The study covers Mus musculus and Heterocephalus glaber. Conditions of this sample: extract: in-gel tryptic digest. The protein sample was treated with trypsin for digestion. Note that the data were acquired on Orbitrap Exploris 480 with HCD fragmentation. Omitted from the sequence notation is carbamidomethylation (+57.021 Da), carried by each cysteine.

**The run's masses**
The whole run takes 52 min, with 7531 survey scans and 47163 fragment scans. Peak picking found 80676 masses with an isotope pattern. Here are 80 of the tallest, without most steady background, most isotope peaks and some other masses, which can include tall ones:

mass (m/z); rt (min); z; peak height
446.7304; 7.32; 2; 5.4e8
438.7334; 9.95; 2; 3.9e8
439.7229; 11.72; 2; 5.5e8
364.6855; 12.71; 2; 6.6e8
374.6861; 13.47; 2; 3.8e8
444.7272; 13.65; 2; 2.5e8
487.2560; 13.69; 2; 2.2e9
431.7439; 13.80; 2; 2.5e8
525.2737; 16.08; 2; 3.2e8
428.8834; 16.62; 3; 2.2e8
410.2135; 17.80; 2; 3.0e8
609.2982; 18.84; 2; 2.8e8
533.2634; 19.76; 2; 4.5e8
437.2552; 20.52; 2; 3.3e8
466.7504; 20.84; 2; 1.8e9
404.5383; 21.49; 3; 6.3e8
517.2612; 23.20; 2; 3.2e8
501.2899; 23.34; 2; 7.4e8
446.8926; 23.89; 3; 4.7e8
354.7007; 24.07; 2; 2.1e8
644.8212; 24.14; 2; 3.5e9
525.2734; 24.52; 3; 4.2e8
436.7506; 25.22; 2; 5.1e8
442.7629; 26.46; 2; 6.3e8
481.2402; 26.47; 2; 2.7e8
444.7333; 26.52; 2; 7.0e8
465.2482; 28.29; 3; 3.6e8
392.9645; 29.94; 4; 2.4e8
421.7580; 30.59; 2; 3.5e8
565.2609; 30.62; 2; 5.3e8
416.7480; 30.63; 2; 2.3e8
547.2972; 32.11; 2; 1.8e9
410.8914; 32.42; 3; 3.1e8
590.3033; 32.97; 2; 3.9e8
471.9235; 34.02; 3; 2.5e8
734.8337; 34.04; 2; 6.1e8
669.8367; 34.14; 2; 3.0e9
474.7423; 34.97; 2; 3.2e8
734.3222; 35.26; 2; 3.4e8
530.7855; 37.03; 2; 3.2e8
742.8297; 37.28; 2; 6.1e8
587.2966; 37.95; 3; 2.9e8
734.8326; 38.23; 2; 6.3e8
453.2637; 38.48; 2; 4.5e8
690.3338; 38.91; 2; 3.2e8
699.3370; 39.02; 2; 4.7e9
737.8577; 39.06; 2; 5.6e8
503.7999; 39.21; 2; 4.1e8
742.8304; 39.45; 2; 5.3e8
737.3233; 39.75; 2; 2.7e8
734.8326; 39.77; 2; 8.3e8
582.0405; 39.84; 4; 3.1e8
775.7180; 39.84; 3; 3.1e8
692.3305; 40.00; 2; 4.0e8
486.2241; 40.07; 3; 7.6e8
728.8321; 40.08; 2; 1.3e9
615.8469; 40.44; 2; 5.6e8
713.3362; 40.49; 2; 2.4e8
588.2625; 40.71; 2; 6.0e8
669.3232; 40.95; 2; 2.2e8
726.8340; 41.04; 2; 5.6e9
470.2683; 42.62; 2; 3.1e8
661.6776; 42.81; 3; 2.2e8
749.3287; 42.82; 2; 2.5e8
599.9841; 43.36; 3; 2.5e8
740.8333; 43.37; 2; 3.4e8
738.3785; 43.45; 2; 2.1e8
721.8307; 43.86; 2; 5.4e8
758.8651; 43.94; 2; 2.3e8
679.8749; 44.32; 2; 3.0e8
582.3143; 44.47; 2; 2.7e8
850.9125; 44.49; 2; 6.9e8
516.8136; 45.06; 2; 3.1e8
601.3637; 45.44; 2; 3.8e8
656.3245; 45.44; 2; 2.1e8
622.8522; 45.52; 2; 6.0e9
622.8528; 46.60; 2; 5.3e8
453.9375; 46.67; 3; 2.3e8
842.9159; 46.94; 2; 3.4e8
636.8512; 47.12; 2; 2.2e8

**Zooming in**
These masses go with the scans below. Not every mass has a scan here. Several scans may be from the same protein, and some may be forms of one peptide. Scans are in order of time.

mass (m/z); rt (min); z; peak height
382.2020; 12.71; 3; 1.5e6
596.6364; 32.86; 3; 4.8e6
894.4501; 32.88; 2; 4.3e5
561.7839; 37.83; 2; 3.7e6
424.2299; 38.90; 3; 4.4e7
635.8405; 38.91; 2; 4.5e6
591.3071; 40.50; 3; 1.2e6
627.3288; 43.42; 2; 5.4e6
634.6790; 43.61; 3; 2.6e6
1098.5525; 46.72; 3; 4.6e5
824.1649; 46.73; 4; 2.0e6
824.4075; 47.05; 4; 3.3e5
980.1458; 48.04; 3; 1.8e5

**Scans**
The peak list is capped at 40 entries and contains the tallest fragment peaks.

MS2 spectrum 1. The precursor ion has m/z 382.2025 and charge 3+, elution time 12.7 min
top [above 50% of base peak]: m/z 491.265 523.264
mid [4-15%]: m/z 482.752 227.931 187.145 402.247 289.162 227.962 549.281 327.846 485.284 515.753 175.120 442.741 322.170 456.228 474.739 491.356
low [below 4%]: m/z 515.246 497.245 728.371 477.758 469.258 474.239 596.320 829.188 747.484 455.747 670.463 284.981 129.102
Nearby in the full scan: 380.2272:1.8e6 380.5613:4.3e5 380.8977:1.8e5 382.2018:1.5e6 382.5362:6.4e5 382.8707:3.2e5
Interpreted peaks:
mz,ion
175.120,y1
289.162,y2
402.247,y3
549.281,y4
474.739,y7^2
523.264,y8^2
596.320,b5
485.284,y4-64
728.371,y6-64
442.741,y7-64^2
491.265,y8-64^2
497.245,PREN internal
ID: VPRENM(+15.99)LNR
Estimated probability: 99%
Competing matches: none found
Protein: Acyl-coenzyme A oxidase (Acox2, A0AAX6Q463, Heterocephalus glaber)

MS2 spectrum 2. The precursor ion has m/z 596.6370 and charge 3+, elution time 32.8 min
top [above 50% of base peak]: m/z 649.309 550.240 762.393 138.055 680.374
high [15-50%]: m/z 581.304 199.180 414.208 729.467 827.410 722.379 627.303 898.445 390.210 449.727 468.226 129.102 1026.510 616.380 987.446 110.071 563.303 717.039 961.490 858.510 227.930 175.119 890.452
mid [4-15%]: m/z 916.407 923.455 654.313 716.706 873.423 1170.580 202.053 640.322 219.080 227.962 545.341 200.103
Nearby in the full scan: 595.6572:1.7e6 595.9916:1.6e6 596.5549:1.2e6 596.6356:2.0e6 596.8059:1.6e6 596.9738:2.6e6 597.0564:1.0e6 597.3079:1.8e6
Interpreted peaks:
mz,ion
175.119,y1
390.210,y4
550.240,y5
649.309,y6
762.393,y7
890.452,y8
961.490,y9
468.226,b5
581.304,b6
680.374,b7
827.410,b8
414.208,b8^2
898.445,b9
449.727,b9^2
1026.510,b10
873.423,y8-17
200.103,AQ internal
110.071,immonium H
ID: SATHALVM(+15.99)AQLVCSGAR
Estimated probability: 99%
Competing matches: none found
Protein: Acyl-coenzyme A oxidase (Acox2, A0AAX6Q463, Heterocephalus glaber)
Probably co-isolated: AM(+15.99)PGAQRYPQTGNHELAVALSR (4+), giving b2 219.080, y5 545.341, y6 616.380, y7 729.467, y8 858.510

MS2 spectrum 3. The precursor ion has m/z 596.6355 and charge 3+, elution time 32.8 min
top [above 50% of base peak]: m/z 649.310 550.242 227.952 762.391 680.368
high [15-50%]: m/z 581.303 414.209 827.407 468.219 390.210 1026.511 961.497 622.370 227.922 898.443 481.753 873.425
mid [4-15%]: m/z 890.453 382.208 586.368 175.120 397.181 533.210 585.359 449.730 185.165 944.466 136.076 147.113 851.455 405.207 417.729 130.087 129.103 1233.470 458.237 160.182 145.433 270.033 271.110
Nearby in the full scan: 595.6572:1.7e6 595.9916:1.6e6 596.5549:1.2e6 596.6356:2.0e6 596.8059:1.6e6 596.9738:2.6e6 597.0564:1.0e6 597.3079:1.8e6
Same precursor as scan 2 and at about the same time. Shared peaks include scan 2's b10, y1, y4, y5, y6, y7, y8 and y9.
Interpreted peaks:
mz,ion
175.120,y1
390.210,y4
550.242,y5
649.310,y6
762.391,y7
890.453,y8
961.497,y9
397.181,b4
468.219,b5
581.303,b6
680.368,b7
827.407,b8
414.209,b8^2
898.443,b9
449.730,b9^2
1026.511,b10
533.210,y5-17
873.425,y8-17
944.466,y9-17
405.207,b8-18^2
ID: SATHALVM(+15.99)AQLVCSGAR
Estimated probability: 99%
Competing matches: none found
Protein: Acyl-coenzyme A oxidase (Acox2, A0AAX6Q463, Heterocephalus glaber)

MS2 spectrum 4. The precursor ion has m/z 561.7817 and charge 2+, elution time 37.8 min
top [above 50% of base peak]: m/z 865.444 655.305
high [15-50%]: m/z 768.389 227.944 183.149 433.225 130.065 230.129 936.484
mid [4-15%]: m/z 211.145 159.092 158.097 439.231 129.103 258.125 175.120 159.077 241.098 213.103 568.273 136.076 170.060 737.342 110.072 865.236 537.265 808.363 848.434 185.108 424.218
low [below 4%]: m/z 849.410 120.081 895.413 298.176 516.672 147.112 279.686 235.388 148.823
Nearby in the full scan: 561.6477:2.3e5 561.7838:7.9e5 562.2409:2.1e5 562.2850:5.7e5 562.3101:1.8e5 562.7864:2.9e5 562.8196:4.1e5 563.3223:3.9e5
Interpreted peaks:
mz,ion
175.120,y1
439.231,y3
568.273,y4
655.305,y5
768.389,y6
865.444,y7
433.225,y7^2
936.484,y8
258.125,b2
424.218,y7-18^2
230.129,a2
183.149,PL-28 internal
211.145,PL internal
298.176,PLS internal
136.076,immonium Y
159.092,immonium W
ID: WAPLSETYR
Estimated probability: 99%
Competing matches: none found
Protein: Acyl-coenzyme A oxidase (Acox2, A0AAX6Q463, Heterocephalus glaber)

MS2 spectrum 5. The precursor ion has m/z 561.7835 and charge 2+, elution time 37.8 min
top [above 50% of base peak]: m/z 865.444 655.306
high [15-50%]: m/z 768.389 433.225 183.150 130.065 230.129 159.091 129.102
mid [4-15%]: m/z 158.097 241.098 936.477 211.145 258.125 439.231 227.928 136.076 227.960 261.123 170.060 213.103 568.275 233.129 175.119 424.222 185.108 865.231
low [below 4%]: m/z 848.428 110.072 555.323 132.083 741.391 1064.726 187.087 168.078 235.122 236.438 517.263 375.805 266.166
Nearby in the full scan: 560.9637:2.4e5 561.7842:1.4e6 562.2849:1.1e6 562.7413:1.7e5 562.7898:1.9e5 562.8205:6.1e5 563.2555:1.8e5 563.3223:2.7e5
The same precursor as scan 4 and at about the same time. Shared peaks include that scan's y1, y3, y4, y5, y6, y7, y7^2 and y8.
Interpreted peaks:
mz,ion
175.119,y1
439.231,y3
568.275,y4
655.306,y5
768.389,y6
865.444,y7
433.225,y7^2
936.477,y8
258.125,b2
424.222,y7-18^2
230.129,a2
183.150,PL-28 internal
211.145,PL internal
136.076,immonium Y
159.091,immonium W
ID: WAPLSETYR
Estimated probability: 99%
Competing matches: none found
Protein: Acyl-coenzyme A oxidase (Acox2, A0AAX6Q463, Heterocephalus glaber)

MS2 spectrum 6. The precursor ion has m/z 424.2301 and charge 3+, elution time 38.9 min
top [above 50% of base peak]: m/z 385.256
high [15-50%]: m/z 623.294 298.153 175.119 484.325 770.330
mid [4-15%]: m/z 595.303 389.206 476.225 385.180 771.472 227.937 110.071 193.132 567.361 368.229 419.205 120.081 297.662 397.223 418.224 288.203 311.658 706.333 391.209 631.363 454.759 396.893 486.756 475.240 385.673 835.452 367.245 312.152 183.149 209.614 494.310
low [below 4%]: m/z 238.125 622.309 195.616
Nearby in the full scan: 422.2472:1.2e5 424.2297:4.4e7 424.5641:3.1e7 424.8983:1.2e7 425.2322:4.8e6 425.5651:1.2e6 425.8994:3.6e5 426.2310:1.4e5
Interpreted peaks:
mz,ion
175.119,y1
288.203,y2
385.256,y3
193.132,y3^2
484.325,y4
631.363,y5
835.452,y7
418.224,y7^2
486.756,y8^2
367.245,y3-18
368.229,y3-17
567.361,y5-64
454.759,y8-64^2
419.205,b4-17
209.614,b4-18^2
475.240,b5-18
476.225,b5-17
238.125,b5-18^2
622.309,b6-18
623.294,b6-17
311.658,b6-18^2
312.152,b6-17^2
770.330,b7-17
385.180,b7-18^2
385.673,b7-17^2
110.071,immonium H
120.081,immonium F
ID: QGIHGFM(+15.99)VPIR
Estimated probability: 99%
Competing matches: none found
Protein: Acyl-coenzyme A oxidase (Acox2, A0AAX6Q463, Heterocephalus glaber)

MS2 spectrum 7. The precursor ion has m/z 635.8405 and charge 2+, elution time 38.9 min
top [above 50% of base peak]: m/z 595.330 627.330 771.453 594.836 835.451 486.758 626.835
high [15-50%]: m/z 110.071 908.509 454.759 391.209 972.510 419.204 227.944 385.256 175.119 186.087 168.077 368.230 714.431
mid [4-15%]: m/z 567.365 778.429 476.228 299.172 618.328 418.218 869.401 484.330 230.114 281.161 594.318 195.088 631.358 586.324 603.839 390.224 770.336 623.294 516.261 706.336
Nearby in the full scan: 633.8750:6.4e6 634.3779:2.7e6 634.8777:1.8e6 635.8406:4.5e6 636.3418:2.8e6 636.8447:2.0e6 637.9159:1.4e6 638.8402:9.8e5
Same neutral mass as scan 6, in a different charge state and at about the same time. Shared peaks include that scan's y1, y3, y4, y5, y7 and y8^2.
Interpreted peaks:
mz,ion
175.119,y1
385.256,y3
484.330,y4
631.358,y5
778.429,y6
835.451,y7
972.510,y8
486.758,y8^2
186.087,b2
299.172,b3
368.230,y3-17
567.365,y5-64
714.431,y6-64
771.453,y7-64
908.509,y8-64
454.759,y8-64^2
168.077,b2-18
281.161,b3-18
418.218,b4-18
419.204,b4-17
476.228,b5-17
623.294,b6-17
770.336,b7-17
869.401,b8-17
603.839,prec-64^2
626.835,prec-18^2
627.330,prec-17^2
195.088,HG internal
110.071,immonium H
ID: QGIHGFM(+15.99)VPIR
Estimated probability: 99%
Competing matches: none found
Protein: Acyl-coenzyme A oxidase (Acox2, A0AAX6Q463, Heterocephalus glaber)

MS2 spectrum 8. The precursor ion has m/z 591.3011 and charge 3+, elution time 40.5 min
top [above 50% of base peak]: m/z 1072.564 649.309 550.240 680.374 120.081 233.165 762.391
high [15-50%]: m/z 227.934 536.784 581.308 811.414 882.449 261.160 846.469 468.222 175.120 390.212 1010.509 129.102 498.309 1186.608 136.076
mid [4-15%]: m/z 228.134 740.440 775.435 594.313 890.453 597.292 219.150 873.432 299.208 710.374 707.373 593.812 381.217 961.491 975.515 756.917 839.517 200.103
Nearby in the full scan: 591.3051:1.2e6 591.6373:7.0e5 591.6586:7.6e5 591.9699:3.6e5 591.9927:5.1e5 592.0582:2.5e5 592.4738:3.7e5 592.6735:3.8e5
Relative to scan 3, this peptide measures about 16.00 Da lighter. Recurring here: scan 3's b7, y1, y4, y5, y6, y7, y8 and y9. Moved by the same mass: that scan's b8 to 811.414, b9 to 882.449, b10 to 1010.509.
Interpreted peaks:
mz,ion
175.120,y1
390.212,y4
550.240,y5
649.309,y6
762.391,y7
890.453,y8
961.491,y9
468.222,b5
581.308,b6
680.374,b7
811.414,b8
882.449,b9
1010.509,b10
873.432,y8-17
200.103,AQ internal
ID: SATHALVMAQLVCSGAR
Estimated probability: 90%
Competing matches: none found
Protein: Acyl-coenzyme A oxidase (Acox2, A0AAX6Q463, Heterocephalus glaber)

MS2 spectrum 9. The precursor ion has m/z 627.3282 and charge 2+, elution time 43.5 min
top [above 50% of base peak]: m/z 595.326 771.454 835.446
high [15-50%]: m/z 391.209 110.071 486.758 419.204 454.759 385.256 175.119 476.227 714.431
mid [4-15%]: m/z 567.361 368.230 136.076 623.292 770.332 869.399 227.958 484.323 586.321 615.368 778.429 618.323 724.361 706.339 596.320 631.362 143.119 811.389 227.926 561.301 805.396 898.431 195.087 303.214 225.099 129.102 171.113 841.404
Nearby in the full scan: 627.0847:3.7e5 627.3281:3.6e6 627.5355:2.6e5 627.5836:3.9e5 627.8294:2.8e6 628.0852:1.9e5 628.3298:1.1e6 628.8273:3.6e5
Against scan 7, the neutral mass is about 17.02 Da lighter. Shared peaks include that scan's y1, y3, y4, y5, y6, y7 and y8^2.
Interpreted peaks:
mz,ion
175.119,y1
385.256,y3
484.323,y4
631.362,y5
778.429,y6
835.446,y7
486.758,y8^2
419.204,b4
476.227,b5
623.292,b6
770.332,b7
869.399,b8
368.230,y3-17
567.361,y5-64
714.431,y6-64
771.454,y7-64
454.759,y8-64^2
805.396,b8-64
391.209,a4
841.404,a8
595.326,prec-64^2
618.323,prec-18^2
143.119,GI-28 internal
171.113,GI internal
195.087,HG internal
110.071,immonium H
ID: (-17.03)-QGIHGFM(+15.99)VPIR
Estimated probability: 99%
Competing matches: none found
Protein: Acyl-coenzyme A oxidase (Acox2, A0AAX6Q463, Heterocephalus glaber)

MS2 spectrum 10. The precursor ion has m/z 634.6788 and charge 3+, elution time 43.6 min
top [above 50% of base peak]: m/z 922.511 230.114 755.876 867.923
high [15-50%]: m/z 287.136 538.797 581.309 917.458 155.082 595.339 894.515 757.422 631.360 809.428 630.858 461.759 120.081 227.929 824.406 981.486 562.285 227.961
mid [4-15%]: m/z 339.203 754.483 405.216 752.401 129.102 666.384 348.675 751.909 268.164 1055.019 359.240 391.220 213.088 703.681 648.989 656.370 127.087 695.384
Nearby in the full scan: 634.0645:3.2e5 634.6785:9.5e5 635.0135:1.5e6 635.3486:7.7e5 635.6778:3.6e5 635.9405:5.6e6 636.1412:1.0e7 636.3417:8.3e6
Interpreted peaks:
mz,ion
230.114,y2
287.136,y3
348.675,b6^2
809.428,b7
405.216,b7^2
922.511,b8
461.759,b8^2
538.797,b10^2
595.339,b11^2
630.858,b12^2
751.909,b15^2
213.088,y2-17
894.515,a8
127.087,PG-28 internal
155.082,PG internal
268.164,LPG internal
339.203,PGIA internal
631.360,b12^2 isotope
ID: SLRDHSLLPGIAAGNIGPN
Estimated probability: 99%
Competing matches: none found
Protein: Acyl-coenzyme A oxidase (Acox2, A0AAX6Q463, Heterocephalus glaber)

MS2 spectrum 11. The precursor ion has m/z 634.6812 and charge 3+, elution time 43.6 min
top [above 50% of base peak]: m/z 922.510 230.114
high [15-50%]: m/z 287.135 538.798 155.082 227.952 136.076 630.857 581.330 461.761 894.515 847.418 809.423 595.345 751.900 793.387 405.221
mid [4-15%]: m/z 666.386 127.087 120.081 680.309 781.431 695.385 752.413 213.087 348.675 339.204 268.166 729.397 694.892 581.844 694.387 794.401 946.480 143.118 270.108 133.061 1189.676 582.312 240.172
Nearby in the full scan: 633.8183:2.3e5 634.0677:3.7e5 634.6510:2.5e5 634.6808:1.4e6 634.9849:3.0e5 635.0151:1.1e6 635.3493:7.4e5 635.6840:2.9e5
Same precursor as scan 10 and at about the same time. Recurring here: scan 10's b8, b8^2, b10^2, b11^2, b12^2, b15^2, y2 and y3.
Interpreted peaks:
mz,ion
133.061,y1
230.114,y2
287.135,y3
348.675,b6^2
809.423,b7
405.221,b7^2
922.510,b8
461.761,b8^2
538.798,b10^2
1189.676,b11
595.345,b11^2
630.857,b12^2
666.386,b13^2
694.892,b14^2
751.900,b15^2
213.087,y2-17
270.108,y3-17
781.431,a7
894.515,a8
127.087,PG-28 internal
155.082,PG internal
268.166,LPG internal
339.204,PGIA internal
ID: SLRDHSLLPGIAAGNIGPN
Estimated probability: 99%
Competing matches: none found
Protein: Acyl-coenzyme A oxidase (Acox2, A0AAX6Q463, Heterocephalus glaber)

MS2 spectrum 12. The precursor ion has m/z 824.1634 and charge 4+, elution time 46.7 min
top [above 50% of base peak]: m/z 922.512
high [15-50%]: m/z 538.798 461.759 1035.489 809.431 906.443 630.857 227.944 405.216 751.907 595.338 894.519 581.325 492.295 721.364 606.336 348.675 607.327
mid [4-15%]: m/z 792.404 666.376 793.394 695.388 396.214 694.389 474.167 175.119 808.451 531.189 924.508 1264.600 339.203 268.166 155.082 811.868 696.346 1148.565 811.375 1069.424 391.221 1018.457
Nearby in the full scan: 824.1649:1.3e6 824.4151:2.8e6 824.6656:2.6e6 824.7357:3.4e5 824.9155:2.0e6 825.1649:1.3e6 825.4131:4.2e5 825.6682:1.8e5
Against scan 11, the neutral mass is about 1391.60 Da heavier. The peaks in common include scan 11's b7^2, b8, b8^2, b10^2, b11^2, b12^2, b13^2 and b15^2.
Interpreted peaks:
mz,ion
175.119,y1
492.295,y4
606.336,y5
721.364,y6
792.404,y7
906.443,y8
1035.489,y9
1148.565,y10
811.375,y14^2
696.346,b6
348.675,b6^2
809.431,b7
405.216,b7^2
922.512,b8
461.759,b8^2
538.798,b10^2
595.338,b11^2
630.857,b12^2
666.376,b13^2
751.907,b15^2
808.451,b16^2
1018.457,y9-17
396.214,b7-18^2
894.519,a8
155.082,PG internal
268.166,LPG internal
339.203,PGIA internal
474.167,PNM(+15.99)D internal
ID: SLRDHSLLPGIAAGNIGPNM(+15.99)DLENADNGFLR
Estimated probability: 99%
Competing matches: none found
Protein: Acyl-coenzyme A oxidase (Acox2, A0AAX6Q463, Heterocephalus glaber)

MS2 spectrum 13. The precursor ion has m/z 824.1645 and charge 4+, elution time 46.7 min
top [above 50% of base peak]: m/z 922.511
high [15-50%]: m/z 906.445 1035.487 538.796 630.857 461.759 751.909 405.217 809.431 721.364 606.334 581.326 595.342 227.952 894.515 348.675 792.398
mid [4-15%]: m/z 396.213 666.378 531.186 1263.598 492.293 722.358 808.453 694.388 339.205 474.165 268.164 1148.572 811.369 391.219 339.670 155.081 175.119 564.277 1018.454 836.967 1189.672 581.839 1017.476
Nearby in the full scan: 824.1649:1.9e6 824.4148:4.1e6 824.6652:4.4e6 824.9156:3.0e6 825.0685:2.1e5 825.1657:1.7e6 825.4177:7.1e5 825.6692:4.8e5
Same precursor as scan 12 and at about the same time. The peaks in common include scan 12's y4, y5, y6, y7, y8, y9, y10 and y14^2.
Interpreted peaks:
mz,ion
175.119,y1
492.293,y4
606.334,y5
721.364,y6
792.398,y7
906.445,y8
1035.487,y9
1148.572,y10
1263.598,y11
811.369,y14^2
1017.476,y19^2
348.675,b6^2
809.431,b7
405.217,b7^2
922.511,b8
461.759,b8^2
538.796,b10^2
1189.672,b11
595.342,b11^2
630.857,b12^2
666.378,b13^2
751.909,b15^2
808.453,b16^2
836.967,b17^2
1018.454,y9-17
339.670,b6-18^2
396.213,b7-18^2
894.515,a8
155.081,PG internal
268.164,LPG internal
339.205,PGIA internal
474.165,PNM(+15.99)D internal
ID: SLRDHSLLPGIAAGNIGPNM(+15.99)DLENADNGFLR
Estimated probability: 99%
Competing matches: none found
Protein: Acyl-coenzyme A oxidase (Acox2, A0AAX6Q463, Heterocephalus glaber)

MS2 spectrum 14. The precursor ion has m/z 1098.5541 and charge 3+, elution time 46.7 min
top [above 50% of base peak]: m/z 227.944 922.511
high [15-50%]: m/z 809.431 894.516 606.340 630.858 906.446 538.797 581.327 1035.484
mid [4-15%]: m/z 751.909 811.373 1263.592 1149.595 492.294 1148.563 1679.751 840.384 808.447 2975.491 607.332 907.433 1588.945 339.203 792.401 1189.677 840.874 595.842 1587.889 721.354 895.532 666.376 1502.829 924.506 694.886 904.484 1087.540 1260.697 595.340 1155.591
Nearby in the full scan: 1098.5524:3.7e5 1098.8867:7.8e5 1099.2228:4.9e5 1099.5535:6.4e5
Same neutral mass as scan 13, at another charge and at about the same time. The peaks in common include that scan's y5, y6, y7, y8, y9, y10, y11 and y14^2.
Interpreted peaks:
mz,ion
492.294,y4
606.340,y5
721.354,y6
792.401,y7
906.446,y8
1035.484,y9
1148.563,y10
1263.592,y11
811.373,y14^2
809.431,b7
922.511,b8
538.797,b10^2
1189.677,b11
595.340,b11^2
1260.697,b12
630.858,b12^2
666.376,b13^2
694.886,b14^2
1502.829,b15
751.909,b15^2
808.447,b16^2
894.516,a8
339.203,PGIA internal
595.842,b11^2 isotope
ID: SLRDHSLLPGIAAGNIGPNM(+15.99)DLENADNGFLR
Estimated probability: 99%
Competing matches: none found
Protein: Acyl-coenzyme A oxidase (Acox2, A0AAX6Q463, Heterocephalus glaber)

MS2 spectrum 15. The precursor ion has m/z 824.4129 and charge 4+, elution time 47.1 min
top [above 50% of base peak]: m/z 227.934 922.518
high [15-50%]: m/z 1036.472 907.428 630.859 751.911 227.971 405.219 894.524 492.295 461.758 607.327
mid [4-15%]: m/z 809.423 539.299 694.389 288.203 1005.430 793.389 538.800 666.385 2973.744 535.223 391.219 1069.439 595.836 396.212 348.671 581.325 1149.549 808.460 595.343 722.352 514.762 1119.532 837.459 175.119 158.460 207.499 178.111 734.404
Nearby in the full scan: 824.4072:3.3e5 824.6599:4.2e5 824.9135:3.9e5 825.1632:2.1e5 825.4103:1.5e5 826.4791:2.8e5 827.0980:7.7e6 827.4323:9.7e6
Against scan 14, the neutral mass is about 0.98 Da heavier. Recurring here: that scan's b8, b10^2, b11^2, b12^2, b13^2, b15^2, b16^2 and y4. Shifted by that mass: that scan's y5 to 607.327, y6 to 722.352, y7 to 793.389, y8 to 907.428, y9 to 1036.472.
Interpreted peaks:
mz,ion
175.119,y1
288.203,y2
492.295,y4
607.327,y5
722.352,y6
793.389,y7
907.428,y8
1036.472,y9
1149.549,y10
348.671,b6^2
809.423,b7
405.219,b7^2
922.518,b8
461.758,b8^2
538.800,b10^2
595.343,b11^2
630.859,b12^2
666.385,b13^2
751.911,b15^2
808.460,b16^2
539.299,b16^3
396.212,b7-18^2
894.524,a8
ID: SLRDHSLLPGIAAGNIGPNM(+15.99)DLENADN(+0.98)GFLR
Estimated probability: 95%
Competing matches: none found
Protein: Acyl-coenzyme A oxidase (Acox2, A0AAX6Q463, Heterocephalus glaber)

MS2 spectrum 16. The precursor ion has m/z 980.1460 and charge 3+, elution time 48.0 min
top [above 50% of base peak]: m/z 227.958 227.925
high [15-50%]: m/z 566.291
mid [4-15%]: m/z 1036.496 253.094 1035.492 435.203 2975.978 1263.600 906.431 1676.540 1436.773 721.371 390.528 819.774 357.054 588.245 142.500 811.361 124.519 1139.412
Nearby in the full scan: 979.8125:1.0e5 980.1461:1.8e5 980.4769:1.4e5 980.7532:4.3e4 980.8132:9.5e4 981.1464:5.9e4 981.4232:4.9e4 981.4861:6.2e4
Interpreted peaks:
mz,ion
721.371,y6
906.431,y8
1035.492,y9
1263.600,y11
811.361,y14^2
253.094,b2
566.291,b5
435.203,b4-18
1036.496,y9 isotope
ID: DHSLLPGIAAGNIGPNM(+15.99)DLENADNGFLR as its M+1 isotope
Estimated probability: 75%
Competing matches: DHSLLP(+15.99)GIAAGNIGPNMDLENADNGFLR as its M+1 isotope, 15%
Protein: Acyl-coenzyme A oxidase (Acox2, A0AAX6Q463, Heterocephalus glaber)

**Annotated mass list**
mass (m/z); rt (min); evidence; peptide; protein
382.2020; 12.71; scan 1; VPRENM(+15.99)LNR; Acox2
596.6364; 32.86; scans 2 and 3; SATHALVM(+15.99)AQLVCSGAR; Acox2
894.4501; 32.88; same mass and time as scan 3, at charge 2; SATHALVM(+15.99)AQLVCSGAR; Acox2
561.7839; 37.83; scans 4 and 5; WAPLSETYR; Acox2
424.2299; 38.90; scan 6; QGIHGFM(+15.99)VPIR; Acox2
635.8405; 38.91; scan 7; QGIHGFM(+15.99)VPIR; Acox2
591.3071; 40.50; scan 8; SATHALVMAQLVCSGAR; Acox2
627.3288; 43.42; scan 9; (-17.03)-QGIHGFM(+15.99)VPIR; Acox2
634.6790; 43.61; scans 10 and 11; SLRDHSLLPGIAAGNIGPN; Acox2
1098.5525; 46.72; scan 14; SLRDHSLLPGIAAGNIGPNM(+15.99)DLENADNGFLR; Acox2
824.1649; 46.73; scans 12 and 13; SLRDHSLLPGIAAGNIGPNM(+15.99)DLENADNGFLR; Acox2
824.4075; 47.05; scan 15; SLRDHSLLPGIAAGNIGPNM(+15.99)DLENADN(+0.98)GFLR; Acox2
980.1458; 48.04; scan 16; DHSLLPGIAAGNIGPNM(+15.99)DLENADNGFLR as its M+1 isotope (site uncertain); Acox2

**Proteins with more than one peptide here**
- Scans 1, 2, 3, 4, 5, 6, 7, 8, 9, 10, 11, 12, 13, 14, 15 and 16: 7 peptides of Acyl-coenzyme A oxidase (Acox2, A0AAX6Q463, Heterocephalus glaber). These scans cover residues 138-146, 198-256 and 262-270 of its 709 residues.